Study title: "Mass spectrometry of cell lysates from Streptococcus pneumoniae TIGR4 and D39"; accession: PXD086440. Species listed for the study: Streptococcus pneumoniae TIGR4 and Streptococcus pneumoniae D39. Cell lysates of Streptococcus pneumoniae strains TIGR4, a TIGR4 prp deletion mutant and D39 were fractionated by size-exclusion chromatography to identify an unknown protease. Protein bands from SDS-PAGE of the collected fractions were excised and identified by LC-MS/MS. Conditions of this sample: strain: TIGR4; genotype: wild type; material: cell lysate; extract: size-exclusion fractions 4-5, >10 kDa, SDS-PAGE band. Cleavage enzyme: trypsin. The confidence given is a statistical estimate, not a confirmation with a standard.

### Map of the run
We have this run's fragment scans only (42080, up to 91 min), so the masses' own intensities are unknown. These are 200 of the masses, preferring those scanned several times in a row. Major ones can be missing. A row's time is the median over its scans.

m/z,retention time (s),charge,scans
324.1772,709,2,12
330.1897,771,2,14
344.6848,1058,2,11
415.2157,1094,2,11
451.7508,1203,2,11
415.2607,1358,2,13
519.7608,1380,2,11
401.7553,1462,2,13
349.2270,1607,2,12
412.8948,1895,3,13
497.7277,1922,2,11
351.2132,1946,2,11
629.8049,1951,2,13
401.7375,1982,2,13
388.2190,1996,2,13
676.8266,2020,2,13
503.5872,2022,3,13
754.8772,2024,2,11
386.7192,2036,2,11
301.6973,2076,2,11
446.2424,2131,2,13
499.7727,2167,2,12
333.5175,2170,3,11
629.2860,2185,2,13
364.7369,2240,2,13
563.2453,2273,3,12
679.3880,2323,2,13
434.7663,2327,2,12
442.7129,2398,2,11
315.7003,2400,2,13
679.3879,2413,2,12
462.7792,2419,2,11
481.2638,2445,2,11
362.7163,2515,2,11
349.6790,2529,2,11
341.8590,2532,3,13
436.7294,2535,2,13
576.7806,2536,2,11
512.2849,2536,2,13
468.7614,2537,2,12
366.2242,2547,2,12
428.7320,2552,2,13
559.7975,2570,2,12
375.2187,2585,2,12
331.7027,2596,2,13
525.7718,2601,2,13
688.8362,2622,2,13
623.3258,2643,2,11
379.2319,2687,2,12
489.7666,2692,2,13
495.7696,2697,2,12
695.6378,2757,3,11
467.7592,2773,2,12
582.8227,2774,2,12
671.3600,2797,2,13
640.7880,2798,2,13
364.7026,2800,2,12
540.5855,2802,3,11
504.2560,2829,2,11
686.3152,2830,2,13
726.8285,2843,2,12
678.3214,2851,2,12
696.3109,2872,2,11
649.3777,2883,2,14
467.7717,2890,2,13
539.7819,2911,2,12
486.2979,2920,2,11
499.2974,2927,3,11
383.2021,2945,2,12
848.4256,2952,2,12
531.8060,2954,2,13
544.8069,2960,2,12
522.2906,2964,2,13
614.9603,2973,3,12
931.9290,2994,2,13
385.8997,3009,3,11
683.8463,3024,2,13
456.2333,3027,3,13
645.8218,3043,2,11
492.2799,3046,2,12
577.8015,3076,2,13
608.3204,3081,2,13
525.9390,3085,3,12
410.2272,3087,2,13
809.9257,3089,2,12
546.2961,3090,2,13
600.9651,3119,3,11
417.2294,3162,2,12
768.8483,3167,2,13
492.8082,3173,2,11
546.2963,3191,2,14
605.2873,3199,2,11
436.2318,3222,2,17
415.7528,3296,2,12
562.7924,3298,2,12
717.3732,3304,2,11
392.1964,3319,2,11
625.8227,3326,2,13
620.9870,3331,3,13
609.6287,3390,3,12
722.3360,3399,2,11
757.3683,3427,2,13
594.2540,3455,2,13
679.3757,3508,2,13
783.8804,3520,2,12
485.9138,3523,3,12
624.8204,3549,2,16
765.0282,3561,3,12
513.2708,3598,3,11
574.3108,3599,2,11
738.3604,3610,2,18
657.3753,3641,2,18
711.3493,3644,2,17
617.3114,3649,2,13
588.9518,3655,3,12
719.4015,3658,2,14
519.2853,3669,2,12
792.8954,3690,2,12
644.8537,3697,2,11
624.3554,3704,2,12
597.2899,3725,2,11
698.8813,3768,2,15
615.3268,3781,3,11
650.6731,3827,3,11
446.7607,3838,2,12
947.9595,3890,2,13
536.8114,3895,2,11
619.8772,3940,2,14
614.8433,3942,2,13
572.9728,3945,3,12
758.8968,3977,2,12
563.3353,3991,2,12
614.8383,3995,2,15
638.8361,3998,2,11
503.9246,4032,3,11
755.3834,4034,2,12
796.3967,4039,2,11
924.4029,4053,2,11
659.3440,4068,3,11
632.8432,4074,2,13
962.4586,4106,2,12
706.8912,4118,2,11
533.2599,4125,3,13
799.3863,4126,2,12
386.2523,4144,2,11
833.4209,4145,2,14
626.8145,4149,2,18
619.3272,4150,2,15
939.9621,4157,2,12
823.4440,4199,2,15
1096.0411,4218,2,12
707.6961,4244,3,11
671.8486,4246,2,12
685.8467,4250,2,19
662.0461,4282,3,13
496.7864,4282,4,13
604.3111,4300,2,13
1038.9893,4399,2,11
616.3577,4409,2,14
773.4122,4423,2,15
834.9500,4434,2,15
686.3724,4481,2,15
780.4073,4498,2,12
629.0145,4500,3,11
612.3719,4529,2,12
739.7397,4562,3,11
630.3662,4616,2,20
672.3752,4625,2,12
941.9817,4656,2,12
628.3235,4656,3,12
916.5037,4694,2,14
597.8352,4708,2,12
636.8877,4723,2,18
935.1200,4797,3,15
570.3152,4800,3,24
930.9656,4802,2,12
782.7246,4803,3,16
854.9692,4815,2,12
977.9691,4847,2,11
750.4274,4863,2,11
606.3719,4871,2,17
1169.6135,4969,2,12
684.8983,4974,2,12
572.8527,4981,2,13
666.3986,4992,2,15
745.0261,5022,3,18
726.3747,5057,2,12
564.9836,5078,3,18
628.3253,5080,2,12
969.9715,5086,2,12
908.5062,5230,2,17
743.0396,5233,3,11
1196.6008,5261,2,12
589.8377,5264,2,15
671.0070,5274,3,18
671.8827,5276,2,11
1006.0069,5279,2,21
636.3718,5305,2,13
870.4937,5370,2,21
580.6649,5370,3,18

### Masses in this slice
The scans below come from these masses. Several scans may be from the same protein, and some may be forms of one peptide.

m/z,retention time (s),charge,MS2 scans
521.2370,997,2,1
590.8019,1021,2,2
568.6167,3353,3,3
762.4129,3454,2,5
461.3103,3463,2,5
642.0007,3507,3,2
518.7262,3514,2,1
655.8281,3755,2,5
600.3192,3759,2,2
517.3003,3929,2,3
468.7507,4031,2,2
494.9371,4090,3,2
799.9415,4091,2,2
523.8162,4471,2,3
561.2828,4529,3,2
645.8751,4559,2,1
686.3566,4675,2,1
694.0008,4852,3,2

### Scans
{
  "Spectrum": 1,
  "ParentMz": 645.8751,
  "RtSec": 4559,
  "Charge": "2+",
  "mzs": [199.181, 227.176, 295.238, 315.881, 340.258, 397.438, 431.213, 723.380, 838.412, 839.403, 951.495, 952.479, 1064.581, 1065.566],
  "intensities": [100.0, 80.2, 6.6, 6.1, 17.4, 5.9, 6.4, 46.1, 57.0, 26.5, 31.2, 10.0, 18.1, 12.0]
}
Annotated peaks: 723.380 y(7); 838.412 y(8) +D; 951.495 y(9) +I; 1064.581 y(10) +L; 227.176 b(2) +LL; 340.258 b(3) +L; 199.181 a(2)
Proposed peptides:
  LLLIDGSSVAFR (prob. 0.90)

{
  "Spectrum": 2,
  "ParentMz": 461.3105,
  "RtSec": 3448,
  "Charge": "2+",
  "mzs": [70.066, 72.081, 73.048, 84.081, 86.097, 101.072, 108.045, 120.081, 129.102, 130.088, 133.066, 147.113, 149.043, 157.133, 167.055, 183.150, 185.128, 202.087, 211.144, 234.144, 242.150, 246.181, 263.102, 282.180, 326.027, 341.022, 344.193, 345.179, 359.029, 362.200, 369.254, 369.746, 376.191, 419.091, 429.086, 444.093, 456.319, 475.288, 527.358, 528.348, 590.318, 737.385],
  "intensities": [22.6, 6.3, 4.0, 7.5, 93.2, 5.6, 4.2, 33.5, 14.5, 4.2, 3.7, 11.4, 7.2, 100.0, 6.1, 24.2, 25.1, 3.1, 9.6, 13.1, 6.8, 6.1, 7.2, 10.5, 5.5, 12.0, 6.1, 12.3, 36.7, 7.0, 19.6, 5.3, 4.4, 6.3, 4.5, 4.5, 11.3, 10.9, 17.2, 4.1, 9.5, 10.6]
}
Annotated peaks: 147.113 y(1) +K; 246.181 y(2) +V; 456.319 y(4) +PI; 527.358 y(5) +A; 369.254 y(7)++ +PI; 185.128 b(2) +LA; 282.180 b(3) +P; 129.102 y(1)-H2O; 130.088 y(1)-NH3; 157.133 a(2); 183.150 int(PI-CO); 211.144 int(PI); 70.066 imm(P); 72.081 imm(V); 84.081 imm(K-NH3); 86.097 imm(L/I)
Proposed peptides:
  LAPIAPIVK (prob. 0.99)

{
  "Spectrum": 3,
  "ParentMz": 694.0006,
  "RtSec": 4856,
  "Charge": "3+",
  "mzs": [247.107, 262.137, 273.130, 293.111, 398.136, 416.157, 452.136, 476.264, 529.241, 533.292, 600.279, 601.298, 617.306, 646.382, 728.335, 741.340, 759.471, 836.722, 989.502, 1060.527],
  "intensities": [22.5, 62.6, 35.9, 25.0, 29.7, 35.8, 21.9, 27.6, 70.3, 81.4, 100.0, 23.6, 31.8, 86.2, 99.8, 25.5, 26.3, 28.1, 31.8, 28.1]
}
Annotated peaks: 262.137 y(2) +DK; 476.264 y(4) +TL; 533.292 y(5) +G; 646.382 y(6) +I; 759.471 y(7) +I; 989.502 y(9) +DD; 416.157 b(3) +HYD; 529.241 b(4) +L; 600.279 b(5) +A; 728.335 b(6) +Q; 273.130 a(2); 293.111 int(YE)
Proposed peptides:
  HYDLAQYEADDIIGTLDK (prob. 0.99)

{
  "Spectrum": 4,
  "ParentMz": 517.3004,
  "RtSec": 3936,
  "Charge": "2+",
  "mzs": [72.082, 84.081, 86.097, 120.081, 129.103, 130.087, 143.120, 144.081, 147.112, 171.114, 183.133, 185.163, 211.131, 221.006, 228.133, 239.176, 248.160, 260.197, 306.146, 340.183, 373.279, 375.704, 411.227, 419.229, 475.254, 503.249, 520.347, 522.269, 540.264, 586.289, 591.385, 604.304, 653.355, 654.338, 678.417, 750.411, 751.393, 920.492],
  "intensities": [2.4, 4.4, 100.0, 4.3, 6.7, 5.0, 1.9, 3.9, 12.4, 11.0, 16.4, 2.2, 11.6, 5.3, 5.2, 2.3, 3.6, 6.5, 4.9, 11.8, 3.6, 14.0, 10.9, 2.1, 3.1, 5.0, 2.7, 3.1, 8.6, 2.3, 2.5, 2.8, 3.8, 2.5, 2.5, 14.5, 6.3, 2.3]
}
Annotated peaks: 147.112 y(1) +K; 248.160 y(2) +T; 411.227 y(3) +Y; 540.264 y(4) +E; 653.355 y(5) +L; 750.411 y(6) +P; 375.704 y(6)++; 920.492 y(8) +GL; 171.114 b(2) +LG; 129.103 y(1)-H2O; 130.087 y(1)-NH3; 143.120 a(2); 340.183 int(PLE); 503.249 int(PLEY); 84.081 imm(K-NH3); 86.097 imm(L/I)
Proposed peptides:
  LGLPLEYTK (prob. 0.99)
Looks chimeric with: LNESAFLLK (2+, m/z 517.80): 228.133 b(2); 260.197 y(2); 373.279 y(3); 520.347 y(4); 591.385 y(5); 678.417 y(6)

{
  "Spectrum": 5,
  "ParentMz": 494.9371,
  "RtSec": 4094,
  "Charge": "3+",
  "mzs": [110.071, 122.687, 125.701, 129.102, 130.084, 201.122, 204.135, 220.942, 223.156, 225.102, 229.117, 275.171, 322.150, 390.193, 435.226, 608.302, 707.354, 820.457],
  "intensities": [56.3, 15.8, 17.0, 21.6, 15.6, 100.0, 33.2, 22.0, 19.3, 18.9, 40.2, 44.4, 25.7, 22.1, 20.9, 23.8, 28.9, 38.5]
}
Annotated peaks: 204.135 y(2) +GK; 275.171 y(3) +A; 390.193 y(4) +D; 608.302 y(6) +AF; 820.457 y(8) +LV; 229.117 b(2) +VE; 129.102 y(1)-H2O; 130.084 y(1)-NH3; 201.122 a(2); 322.150 int(PSH); 110.071 imm(H)
Proposed peptides:
  VEPSHILVAFDAGK (prob. 0.90)

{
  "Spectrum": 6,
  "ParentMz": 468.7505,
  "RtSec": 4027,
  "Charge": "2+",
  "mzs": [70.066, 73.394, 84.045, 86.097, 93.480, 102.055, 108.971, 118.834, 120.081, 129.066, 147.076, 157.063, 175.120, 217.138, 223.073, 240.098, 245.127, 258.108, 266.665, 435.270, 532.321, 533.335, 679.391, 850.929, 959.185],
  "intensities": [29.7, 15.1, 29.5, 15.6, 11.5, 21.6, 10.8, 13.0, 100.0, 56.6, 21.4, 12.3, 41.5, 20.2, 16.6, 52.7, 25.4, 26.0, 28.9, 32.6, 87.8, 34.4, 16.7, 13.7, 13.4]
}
Annotated peaks: 175.120 y(1) +R; 435.270 y(3) +FI; 532.321 y(4) +P; 266.665 y(4)++; 679.391 y(5) +F; 258.108 b(2) +EQ; 240.098 b(2)-H2O; 102.055 a(1); 245.127 int(FP); 70.066 imm(P); 84.045 imm(E-H2O); 86.097 imm(L/I); 120.081 imm(F)
Proposed peptides:
  EQFPFIR (prob. 0.98)

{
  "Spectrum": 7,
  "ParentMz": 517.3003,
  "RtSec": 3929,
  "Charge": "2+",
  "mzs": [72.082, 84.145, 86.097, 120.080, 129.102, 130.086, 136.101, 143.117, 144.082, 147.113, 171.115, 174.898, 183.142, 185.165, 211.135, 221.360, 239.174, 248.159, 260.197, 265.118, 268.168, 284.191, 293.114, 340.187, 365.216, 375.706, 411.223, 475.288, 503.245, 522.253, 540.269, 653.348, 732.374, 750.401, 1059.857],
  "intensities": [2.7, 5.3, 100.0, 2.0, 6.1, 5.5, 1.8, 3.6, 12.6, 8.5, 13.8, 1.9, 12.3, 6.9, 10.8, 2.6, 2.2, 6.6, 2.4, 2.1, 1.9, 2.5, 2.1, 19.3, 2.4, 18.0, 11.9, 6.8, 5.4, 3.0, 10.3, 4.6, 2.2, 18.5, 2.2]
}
Same precursor as scan 4 and at about the same time. Recurring here: scan 4's b(2), y(1), y(2), y(3), y(4), y(5), y(6) and y(6)++.
Annotated peaks: 147.113 y(1) +K; 248.159 y(2) +T; 411.223 y(3) +Y; 540.269 y(4) +E; 653.348 y(5) +L; 750.401 y(6) +P; 375.706 y(6)++; 171.115 b(2) +LG; 284.191 b(3) +L; 129.102 y(1)-H2O; 130.086 y(1)-NH3; 522.253 y(4)-H2O; 143.117 a(2); 265.118 int(YT); 293.114 int(EY); 340.187 int(PLE); 86.097 imm(L/I)
Proposed peptides:
  LGLPLEYTK (prob. 0.99)

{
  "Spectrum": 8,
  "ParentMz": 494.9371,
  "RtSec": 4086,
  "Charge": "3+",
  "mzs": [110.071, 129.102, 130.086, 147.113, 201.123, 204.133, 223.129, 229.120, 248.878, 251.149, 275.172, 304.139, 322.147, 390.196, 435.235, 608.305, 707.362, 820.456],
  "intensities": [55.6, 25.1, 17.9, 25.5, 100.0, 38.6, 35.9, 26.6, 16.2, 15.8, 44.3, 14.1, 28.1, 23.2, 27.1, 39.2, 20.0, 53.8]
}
The same precursor as scan 5 and at about the same time. Recurring here: scan 5's b(2), y(2), y(3), y(4), y(6) and y(8).
Annotated peaks: 147.113 y(1) +K; 204.133 y(2) +G; 275.172 y(3) +A; 390.196 y(4) +D; 608.305 y(6) +AF; 707.362 y(7) +V; 820.456 y(8) +L; 229.120 b(2) +VE; 129.102 y(1)-H2O; 130.086 y(1)-NH3; 201.123 a(2); 251.149 int(HI); 435.235 int(PSHI); 110.071 imm(H)
Proposed peptides:
  VEPSHILVAFDAGK (prob. 0.99)

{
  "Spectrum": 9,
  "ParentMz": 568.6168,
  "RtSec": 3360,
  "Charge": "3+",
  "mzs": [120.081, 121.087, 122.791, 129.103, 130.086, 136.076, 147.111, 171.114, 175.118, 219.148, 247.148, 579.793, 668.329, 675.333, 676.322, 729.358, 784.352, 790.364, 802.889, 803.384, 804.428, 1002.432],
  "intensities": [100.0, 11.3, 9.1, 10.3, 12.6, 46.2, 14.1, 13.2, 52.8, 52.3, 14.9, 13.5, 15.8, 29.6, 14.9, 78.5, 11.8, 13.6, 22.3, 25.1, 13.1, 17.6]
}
Annotated peaks: 175.118 y(1) +R; 675.333 y(6); 790.364 y(7) +D; 1002.432 y(9) +PD; 729.358 y(13)++; 802.889 y(14)++ +F; 247.148 b(2) +VF; 219.148 a(2); 171.114 int(GI); 120.081 imm(F); 803.384 y(14)++ 13C
Proposed peptides:
  VFGIERPDDVTANDR (prob. 0.90)

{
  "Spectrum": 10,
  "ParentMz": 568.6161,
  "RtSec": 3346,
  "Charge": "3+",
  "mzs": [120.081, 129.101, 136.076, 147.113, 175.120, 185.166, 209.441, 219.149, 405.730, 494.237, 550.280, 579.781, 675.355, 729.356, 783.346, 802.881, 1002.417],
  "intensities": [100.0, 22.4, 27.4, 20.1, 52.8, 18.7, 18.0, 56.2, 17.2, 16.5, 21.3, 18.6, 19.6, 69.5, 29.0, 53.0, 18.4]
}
Same precursor as scan 9 and at about the same time. Recurring here: that scan's y(1), y(13)++ and y(14)++.
Annotated peaks: 175.120 y(1) +R; 675.355 y(6); 579.781 y(10)++; 729.356 y(13)++ +GIE; 802.881 y(14)++ +F; 219.149 a(2); 120.081 imm(F)
Proposed peptides:
  VFGIERPDDVTANDR (prob. 0.90)

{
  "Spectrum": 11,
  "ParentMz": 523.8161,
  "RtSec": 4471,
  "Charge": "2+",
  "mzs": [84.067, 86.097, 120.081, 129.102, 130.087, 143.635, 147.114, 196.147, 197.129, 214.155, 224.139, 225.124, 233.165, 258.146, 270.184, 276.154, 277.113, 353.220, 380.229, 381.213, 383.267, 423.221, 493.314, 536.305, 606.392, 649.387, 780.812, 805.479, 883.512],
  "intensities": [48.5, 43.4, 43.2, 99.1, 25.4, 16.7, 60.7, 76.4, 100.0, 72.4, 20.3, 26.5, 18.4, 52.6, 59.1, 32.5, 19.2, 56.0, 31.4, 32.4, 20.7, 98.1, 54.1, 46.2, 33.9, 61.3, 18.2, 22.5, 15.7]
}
Annotated peaks: 147.114 y(1) +K; 276.154 y(2) +E; 423.221 y(3) +F; 536.305 y(4) +L; 649.387 y(5) +L; 805.479 y(7) +GV; 129.102 y(1)-H2O; 130.087 y(1)-NH3; 258.146 y(2)-H2O; 224.139 b(2)-H2O; 225.124 b(2)-NH3; 380.229 b(4)-H2O; 381.213 b(4)-NH3; 493.314 b(5)-H2O; 606.392 b(6)-H2O; 214.155 a(2); 86.097 imm(L/I); 120.081 imm(F)
Proposed peptides:
  QLGVLLFEK (prob. 0.99)

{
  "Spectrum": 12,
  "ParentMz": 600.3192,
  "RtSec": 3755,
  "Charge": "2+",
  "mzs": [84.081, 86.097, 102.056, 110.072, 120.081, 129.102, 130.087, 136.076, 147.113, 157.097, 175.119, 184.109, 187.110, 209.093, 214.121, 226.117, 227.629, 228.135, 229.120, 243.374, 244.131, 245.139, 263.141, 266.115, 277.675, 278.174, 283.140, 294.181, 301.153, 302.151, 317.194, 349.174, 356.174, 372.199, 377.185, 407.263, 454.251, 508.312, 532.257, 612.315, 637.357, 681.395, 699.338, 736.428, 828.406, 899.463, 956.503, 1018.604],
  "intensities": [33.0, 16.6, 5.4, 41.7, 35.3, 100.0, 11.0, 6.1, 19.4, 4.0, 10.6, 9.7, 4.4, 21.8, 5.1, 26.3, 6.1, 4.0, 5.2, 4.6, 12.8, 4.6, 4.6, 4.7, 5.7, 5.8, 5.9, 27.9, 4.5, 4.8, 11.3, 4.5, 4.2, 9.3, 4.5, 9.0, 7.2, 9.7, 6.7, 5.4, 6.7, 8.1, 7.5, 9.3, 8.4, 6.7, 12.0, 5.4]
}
Annotated peaks: 147.113 y(1) +K; 294.181 y(2) +F; 407.263 y(3) +L; 508.312 y(4) +T; 637.357 y(5) +E; 736.428 y(6) +V; 956.503 y(8) +GY; 244.131 b(2) +DK; 301.153 b(3) +G; 129.102 y(1)-H2O; 130.087 y(1)-NH3; 226.117 b(2)-H2O; 283.140 b(3)-H2O; 84.081 imm(K-NH3); 86.097 imm(L/I); 102.056 imm(E); 120.081 imm(F); 136.076 imm(Y)
Proposed peptides:
  DKGYVETLFK (prob. 0.99)

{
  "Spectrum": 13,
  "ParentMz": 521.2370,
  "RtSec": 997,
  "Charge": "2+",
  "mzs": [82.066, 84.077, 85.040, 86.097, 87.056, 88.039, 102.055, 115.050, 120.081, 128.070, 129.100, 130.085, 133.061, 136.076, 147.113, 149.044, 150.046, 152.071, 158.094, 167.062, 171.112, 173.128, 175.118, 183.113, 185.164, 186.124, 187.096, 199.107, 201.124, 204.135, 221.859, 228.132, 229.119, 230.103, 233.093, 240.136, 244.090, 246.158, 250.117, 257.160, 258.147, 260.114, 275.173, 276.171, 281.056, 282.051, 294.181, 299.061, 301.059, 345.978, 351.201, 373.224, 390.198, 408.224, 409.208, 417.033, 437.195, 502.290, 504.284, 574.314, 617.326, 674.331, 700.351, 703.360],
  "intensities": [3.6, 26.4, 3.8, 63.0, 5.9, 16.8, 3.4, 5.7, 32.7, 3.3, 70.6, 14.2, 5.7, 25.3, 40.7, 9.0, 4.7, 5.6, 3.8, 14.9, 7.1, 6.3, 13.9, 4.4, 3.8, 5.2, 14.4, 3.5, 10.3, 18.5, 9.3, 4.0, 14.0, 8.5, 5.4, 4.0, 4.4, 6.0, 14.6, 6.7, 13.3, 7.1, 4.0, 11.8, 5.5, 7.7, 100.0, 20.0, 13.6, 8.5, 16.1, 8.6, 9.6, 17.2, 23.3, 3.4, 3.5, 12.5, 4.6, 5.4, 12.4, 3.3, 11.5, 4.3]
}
Annotated peaks: 175.118 y(1) +R; 502.290 y(4) +EVV; 617.326 y(5) +D; 158.094 y(1)-NH3; 257.160 y(2)-NH3; 87.056 a(1); 250.117 a(2); 88.039 imm(D); 102.055 imm(E); 136.076 imm(Y)
Proposed peptides:
  NYM[+15.9949]DEVVR (prob. 0.90)

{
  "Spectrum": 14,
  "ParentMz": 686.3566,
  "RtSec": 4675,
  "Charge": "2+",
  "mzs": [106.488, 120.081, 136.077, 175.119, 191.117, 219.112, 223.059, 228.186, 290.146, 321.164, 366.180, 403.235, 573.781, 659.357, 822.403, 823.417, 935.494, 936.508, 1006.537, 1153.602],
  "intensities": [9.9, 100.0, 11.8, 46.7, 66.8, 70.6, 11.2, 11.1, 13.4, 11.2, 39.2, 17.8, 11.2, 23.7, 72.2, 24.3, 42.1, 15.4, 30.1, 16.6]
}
Annotated peaks: 175.119 y(1) +R; 290.146 y(2) +D; 403.235 y(3) +L; 659.357 y(5) +QQ; 822.403 y(6) +Y; 935.494 y(7) +L; 1006.537 y(8) +A; 1153.602 y(9) +F; 219.112 b(2) +AF; 366.180 b(3) +F; 823.417 b(7)-H2O; 191.117 a(2); 120.081 imm(F); 136.077 imm(Y)
Proposed peptides:
  AFFALYQQLDR (prob. 0.99)

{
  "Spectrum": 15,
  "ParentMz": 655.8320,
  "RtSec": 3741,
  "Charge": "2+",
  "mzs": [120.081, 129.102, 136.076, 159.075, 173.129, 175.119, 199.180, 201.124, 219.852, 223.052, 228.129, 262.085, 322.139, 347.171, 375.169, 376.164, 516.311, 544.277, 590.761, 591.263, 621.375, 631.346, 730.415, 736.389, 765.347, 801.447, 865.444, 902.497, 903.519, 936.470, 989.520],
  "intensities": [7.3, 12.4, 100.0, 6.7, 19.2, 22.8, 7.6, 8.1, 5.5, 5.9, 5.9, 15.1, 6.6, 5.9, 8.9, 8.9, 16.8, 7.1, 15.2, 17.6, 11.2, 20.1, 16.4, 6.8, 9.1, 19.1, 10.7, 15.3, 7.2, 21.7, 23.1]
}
Annotated peaks: 175.119 y(1) +R; 516.311 y(4) +VLE; 631.346 y(5) +D; 730.415 y(6) +V; 801.447 y(7) +A; 902.497 y(8) +T; 989.520 y(9) +S; 159.075 b(2) +TG; 322.139 b(3) +Y; 136.076 imm(Y)
Proposed peptides:
  TGYSTAVDVLER (prob. 0.99)

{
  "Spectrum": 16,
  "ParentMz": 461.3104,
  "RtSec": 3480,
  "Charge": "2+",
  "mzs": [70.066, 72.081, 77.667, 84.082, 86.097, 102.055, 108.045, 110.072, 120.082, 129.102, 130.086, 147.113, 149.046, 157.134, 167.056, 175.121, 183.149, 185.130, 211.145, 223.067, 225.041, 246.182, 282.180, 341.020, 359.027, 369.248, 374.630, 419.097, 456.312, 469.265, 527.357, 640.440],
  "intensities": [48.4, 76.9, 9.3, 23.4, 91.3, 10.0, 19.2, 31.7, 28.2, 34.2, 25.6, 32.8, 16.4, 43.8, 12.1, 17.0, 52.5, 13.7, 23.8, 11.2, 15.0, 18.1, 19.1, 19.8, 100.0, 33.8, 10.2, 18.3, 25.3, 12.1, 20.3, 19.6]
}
Same precursor as scan 2. Recurring here: that scan's b(2), b(3), y(1), y(2), y(4), y(5) and y(7)++.
Annotated peaks: 147.113 y(1) +K; 246.182 y(2) +V; 456.312 y(4) +PI; 527.357 y(5) +A; 640.440 y(6) +I; 369.248 y(7)++ +P; 185.130 b(2) +LA; 282.180 b(3) +P; 129.102 y(1)-H2O; 130.086 y(1)-NH3; 157.134 a(2); 183.149 int(PI-CO); 211.145 int(PI); 70.066 imm(P); 72.081 imm(V); 84.082 imm(K-NH3); 86.097 imm(L/I)
Proposed peptides:
  LAPIAPIVK (prob. 0.99)

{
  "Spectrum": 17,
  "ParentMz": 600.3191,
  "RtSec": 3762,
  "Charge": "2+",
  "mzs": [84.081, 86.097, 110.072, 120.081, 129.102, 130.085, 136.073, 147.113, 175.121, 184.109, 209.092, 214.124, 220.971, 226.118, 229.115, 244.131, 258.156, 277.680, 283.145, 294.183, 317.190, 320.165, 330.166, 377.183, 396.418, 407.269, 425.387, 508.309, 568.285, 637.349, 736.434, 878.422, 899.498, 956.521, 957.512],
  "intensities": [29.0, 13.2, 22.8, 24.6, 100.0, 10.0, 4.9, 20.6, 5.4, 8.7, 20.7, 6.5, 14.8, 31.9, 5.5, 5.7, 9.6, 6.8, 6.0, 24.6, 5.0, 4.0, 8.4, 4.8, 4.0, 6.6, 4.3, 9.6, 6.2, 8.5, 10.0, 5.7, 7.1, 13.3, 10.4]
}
Same precursor as scan 12 and at about the same time. Recurring here: that scan's b(2), y(1), y(2), y(3), y(4), y(5), y(6) and y(8).
Annotated peaks: 147.113 y(1) +K; 294.183 y(2) +F; 407.269 y(3) +L; 508.309 y(4) +T; 637.349 y(5) +E; 736.434 y(6) +V; 899.498 y(7) +Y; 956.521 y(8) +G; 244.131 b(2) +DK; 129.102 y(1)-H2O; 130.085 y(1)-NH3; 226.118 b(2)-H2O; 283.145 b(3)-H2O; 320.165 int(GYV); 330.166 int(VET); 84.081 imm(K-NH3); 86.097 imm(L/I); 120.081 imm(F); 136.073 imm(Y)
Proposed peptides:
  DKGYVETLFK (prob. 0.99)

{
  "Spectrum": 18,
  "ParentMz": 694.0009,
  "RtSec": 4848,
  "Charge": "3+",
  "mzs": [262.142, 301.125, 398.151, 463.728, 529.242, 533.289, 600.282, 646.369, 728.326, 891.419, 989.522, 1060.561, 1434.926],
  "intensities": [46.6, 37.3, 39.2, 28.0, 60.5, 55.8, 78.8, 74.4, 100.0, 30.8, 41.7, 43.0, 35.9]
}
Same precursor as scan 3 and at about the same time. Shared peaks include scan 3's b(4), b(5), b(6), y(2), y(5), y(6) and y(9).
Annotated peaks: 262.142 y(2) +DK; 533.289 y(5) +GTL; 646.369 y(6) +I; 989.522 y(9) +DDI; 1060.561 y(10) +A; 301.125 b(2) +HY; 529.242 b(4) +DL; 600.282 b(5) +A; 728.326 b(6) +Q; 398.151 b(3)-H2O
Proposed peptides:
  HYDLAQYEADDIIGTLDK (prob. 0.99)

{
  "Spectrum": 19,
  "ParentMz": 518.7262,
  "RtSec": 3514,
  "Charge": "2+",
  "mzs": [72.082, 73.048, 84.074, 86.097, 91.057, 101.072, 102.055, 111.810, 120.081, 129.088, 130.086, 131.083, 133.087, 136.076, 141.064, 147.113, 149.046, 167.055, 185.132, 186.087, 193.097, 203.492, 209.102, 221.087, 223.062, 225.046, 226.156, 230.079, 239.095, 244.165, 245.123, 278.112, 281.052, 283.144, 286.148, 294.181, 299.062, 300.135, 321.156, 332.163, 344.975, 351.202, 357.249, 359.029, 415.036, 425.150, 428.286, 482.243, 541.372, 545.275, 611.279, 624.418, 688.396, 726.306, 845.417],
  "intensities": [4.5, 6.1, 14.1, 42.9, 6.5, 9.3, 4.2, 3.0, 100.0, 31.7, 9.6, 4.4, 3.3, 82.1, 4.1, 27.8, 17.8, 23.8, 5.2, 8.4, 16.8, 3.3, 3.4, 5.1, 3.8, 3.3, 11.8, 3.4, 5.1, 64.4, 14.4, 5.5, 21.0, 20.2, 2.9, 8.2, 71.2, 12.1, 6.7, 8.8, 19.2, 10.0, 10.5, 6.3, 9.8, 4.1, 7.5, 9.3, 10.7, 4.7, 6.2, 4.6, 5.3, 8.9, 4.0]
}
Annotated peaks: 147.113 y(1) +K; 294.181 y(2) +F; 351.202 y(3) +G; 482.243 y(4) +M; 611.279 y(5) +E; 726.306 y(6) +D; 130.086 y(1)-NH3; 283.144 a(2); 102.055 imm(E); 120.081 imm(F); 136.076 imm(Y)
Proposed peptides:
  FYDEMGFK (prob. 0.99)
Looks chimeric with: AGGYM[+15.9949]IALPK (2+, m/z 518.78): 186.087 b(3); 244.165 y(2); 357.249 y(3); 428.286 y(4); 541.372 y(5)

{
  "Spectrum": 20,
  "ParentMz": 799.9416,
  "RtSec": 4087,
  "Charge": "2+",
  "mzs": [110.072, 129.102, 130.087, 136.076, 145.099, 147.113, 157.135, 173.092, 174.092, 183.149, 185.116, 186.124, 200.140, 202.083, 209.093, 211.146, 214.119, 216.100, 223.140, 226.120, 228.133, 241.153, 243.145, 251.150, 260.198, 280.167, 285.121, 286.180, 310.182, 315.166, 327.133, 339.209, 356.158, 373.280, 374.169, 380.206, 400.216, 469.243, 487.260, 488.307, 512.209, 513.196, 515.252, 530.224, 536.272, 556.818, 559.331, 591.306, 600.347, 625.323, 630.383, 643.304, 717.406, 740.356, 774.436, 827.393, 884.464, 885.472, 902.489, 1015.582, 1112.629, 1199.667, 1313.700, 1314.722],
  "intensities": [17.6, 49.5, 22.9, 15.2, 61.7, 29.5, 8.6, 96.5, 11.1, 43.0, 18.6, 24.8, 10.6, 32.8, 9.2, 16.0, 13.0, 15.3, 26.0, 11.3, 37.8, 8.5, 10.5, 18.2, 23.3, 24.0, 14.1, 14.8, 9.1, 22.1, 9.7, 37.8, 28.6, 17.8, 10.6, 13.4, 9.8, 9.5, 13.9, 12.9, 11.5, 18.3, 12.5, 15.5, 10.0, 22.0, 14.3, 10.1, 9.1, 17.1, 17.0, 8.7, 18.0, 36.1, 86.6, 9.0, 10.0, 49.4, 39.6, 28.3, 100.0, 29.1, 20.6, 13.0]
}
Annotated peaks: 147.113 y(1) +K; 260.198 y(2) +L; 373.280 y(3) +I; 488.307 y(4) +D; 630.383 y(6) +AA; 717.406 y(7) +S; 774.436 y(8) +G; 902.489 y(9) +Q; 1015.582 y(10) +I; 1112.629 y(11) +P; 556.818 y(11)++; 1199.667 y(12) +S; 1313.700 y(13) +N; 173.092 b(2) +TA; 286.180 b(3) +I; 400.216 b(4) +N; 487.260 b(5) +S; 129.102 y(1)-H2O; 130.087 y(1)-NH3; 885.472 y(9)-NH3; 469.243 b(5)-H2O; 145.099 a(2); 183.149 int(PI-CO); 200.140 int(IN-CO); 202.083 int(NS); 211.146 int(PI); 216.100 int(GSA); 228.133 int(IN); 315.166 int(INS)
Proposed peptides:
  TAINSPIQGSAADILK (prob. 0.99)

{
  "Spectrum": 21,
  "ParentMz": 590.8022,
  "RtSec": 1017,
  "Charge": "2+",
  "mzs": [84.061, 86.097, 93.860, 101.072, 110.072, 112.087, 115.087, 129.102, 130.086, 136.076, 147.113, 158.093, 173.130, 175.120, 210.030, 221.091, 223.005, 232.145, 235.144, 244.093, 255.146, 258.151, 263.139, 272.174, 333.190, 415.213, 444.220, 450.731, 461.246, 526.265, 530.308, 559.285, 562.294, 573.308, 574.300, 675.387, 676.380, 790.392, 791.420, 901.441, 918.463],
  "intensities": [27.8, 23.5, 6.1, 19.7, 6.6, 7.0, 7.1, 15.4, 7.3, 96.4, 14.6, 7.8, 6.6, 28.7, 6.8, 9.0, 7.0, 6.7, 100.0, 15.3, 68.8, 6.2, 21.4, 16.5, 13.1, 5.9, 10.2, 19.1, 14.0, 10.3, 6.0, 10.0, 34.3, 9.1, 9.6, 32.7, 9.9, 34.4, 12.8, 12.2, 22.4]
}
Annotated peaks: 175.120 y(1) +R; 333.190 y(3) +TG; 461.246 y(4) +Q; 562.294 y(5) +T; 675.387 y(6) +L; 790.392 y(7) +D; 918.463 y(8) +Q; 263.139 b(2) +YV; 158.093 y(1)-NH3; 444.220 y(4)-NH3; 901.441 y(8)-NH3; 450.731 y(8)-H2O++; 235.144 a(2); 244.093 int(QD); 86.097 imm(L/I); 101.072 imm(Q); 112.087 imm(R-NH3); 136.076 imm(Y)
Proposed peptides:
  YVQDLTQTGR (prob. 0.99)

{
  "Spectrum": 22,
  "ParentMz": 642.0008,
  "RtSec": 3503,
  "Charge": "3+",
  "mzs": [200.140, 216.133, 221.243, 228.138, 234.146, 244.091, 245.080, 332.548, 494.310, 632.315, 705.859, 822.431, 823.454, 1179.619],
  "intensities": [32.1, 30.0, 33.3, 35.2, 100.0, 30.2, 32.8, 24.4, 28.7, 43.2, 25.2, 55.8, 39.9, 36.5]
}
Annotated peaks: 234.146 y(2) +SK; 822.431 y(7); 1179.619 y(10) +NDK; 632.315 b(5); 216.133 y(2)-H2O; 244.091 int(EN)
Proposed peptides:
  M[+15.9949]KENLINDKEQAFLSK (prob. 0.90)

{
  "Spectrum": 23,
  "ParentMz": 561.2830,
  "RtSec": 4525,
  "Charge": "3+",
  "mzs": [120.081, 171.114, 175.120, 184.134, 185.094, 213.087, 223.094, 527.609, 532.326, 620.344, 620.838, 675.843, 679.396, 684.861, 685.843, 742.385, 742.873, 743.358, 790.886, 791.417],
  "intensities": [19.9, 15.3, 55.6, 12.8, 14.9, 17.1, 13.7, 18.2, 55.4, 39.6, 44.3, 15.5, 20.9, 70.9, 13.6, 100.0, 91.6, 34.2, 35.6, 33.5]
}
Against scan 6, the neutral mass is about 745.34 Da heavier. The peaks in common include scan 6's y(1), y(4) and y(5).
Annotated peaks: 175.120 y(1) +R; 532.326 y(4) +PFI; 679.396 y(5) +F; 620.344 y(9)++; 684.861 y(10)++ +E; 171.114 a(2); 185.094 int(PD-CO); 213.087 int(PD); 120.081 imm(F)
Proposed peptides:
  TPDEFREQFPFIR (prob. 0.99)

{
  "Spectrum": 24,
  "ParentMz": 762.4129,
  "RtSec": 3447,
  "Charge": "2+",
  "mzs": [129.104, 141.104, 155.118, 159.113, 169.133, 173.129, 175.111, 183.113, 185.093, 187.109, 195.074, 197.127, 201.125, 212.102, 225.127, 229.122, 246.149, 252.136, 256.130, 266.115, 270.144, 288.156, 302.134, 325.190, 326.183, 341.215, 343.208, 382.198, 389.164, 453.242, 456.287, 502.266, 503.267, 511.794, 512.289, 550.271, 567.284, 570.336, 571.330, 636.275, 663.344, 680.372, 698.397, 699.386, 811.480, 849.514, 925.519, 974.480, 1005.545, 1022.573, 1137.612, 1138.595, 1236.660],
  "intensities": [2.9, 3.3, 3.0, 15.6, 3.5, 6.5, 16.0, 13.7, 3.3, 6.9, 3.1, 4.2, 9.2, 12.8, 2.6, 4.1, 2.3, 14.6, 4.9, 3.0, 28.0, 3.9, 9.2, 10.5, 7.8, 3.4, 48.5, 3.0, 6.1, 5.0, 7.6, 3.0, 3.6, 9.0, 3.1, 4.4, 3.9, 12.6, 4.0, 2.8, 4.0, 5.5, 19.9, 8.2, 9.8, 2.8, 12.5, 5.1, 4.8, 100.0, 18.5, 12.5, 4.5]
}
Annotated peaks: 343.208 y(3) +PAR; 456.287 y(4) +I; 570.336 y(5) +N; 698.397 y(6) +Q; 811.480 y(7) +L; 925.519 y(8) +N; 1022.573 y(9) +P; 511.794 y(9)++; 1137.612 y(10) +D; 1236.660 y(11) +V; 201.125 b(2) +LS; 288.156 b(3) +S; 326.183 y(3)-NH3; 1005.545 y(9)-NH3; 183.113 b(2)-H2O; 270.144 b(3)-H2O; 173.129 a(2); 159.113 int(SV-CO); 187.109 int(SV); 212.102 int(PN); 302.134 int(SVD); 325.190 int(PNL); 389.164 int(SSVD); 680.372 int(PNLQNI)
Proposed peptides:
  LSSVDPNLQNIPAR (prob. 0.99)

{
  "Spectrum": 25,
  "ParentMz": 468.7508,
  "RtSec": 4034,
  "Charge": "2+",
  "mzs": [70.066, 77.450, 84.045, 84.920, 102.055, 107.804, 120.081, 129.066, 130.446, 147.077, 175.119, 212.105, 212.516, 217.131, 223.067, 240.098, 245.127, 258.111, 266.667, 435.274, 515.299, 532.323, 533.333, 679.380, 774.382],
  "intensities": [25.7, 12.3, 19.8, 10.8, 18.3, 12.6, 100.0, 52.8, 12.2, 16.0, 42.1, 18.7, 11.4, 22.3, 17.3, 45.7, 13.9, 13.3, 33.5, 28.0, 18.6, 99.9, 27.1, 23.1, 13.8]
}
The same precursor as scan 6 and at about the same time. Shared peaks include scan 6's b(2), y(1), y(3), y(4), y(4)++ and y(5).
Annotated peaks: 175.119 y(1) +R; 435.274 y(3) +FI; 532.323 y(4) +P; 266.667 y(4)++; 679.380 y(5) +F; 258.111 b(2) +EQ; 515.299 y(4)-NH3; 240.098 b(2)-H2O; 102.055 a(1); 245.127 int(FP); 70.066 imm(P); 84.045 imm(E-H2O); 120.081 imm(F)
Proposed peptides:
  EQFPFIR (prob. 0.98)

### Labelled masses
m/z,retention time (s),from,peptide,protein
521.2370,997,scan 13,NYM[+15.9949]DEVVR,polA
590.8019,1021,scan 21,YVQDLTQTGR,polA
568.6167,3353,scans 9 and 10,VFGIERPDDVTANDR,polA
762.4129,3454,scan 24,LSSVDPNLQNIPAR,polA
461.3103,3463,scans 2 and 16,LAPIAPIVK,polA
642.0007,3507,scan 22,M[+15.9949]KENLINDKEQAFLSK,polA
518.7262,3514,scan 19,FYDEMGFK,polA
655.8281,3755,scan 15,TGYSTAVDVLER,polA
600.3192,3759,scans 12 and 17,DKGYVETLFK,polA
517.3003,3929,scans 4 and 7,LGLPLEYTK,polA
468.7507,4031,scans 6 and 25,EQFPFIR,polA
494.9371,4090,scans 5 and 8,VEPSHILVAFDAGK,polA
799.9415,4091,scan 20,TAINSPIQGSAADILK,polA
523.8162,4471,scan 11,QLGVLLFEK,polA
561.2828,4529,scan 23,TPDEFREQFPFIR,polA
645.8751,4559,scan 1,LLLIDGSSVAFR,polA
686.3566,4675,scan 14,AFFALYQQLDR,polA
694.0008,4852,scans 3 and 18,HYDLAQYEADDIIGTLDK,polA

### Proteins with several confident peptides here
- Scans 1, 2, 3, 4, 5, 6, 7, 8, 9, 10, 11, 12, 13, 14, 15, 16, 17, 18, 19, 20, 21, 22, 23, 24 and 25: 18 peptides of DNA polymerase I (polA, P59199). These scans cover residues 6-28, 54-67, 85-97, 107-124, 231-246, 277-284, 532-549, 553-573, 606-629, 689-703, 749-756, 760-769 and 791-806 of its 877 residues.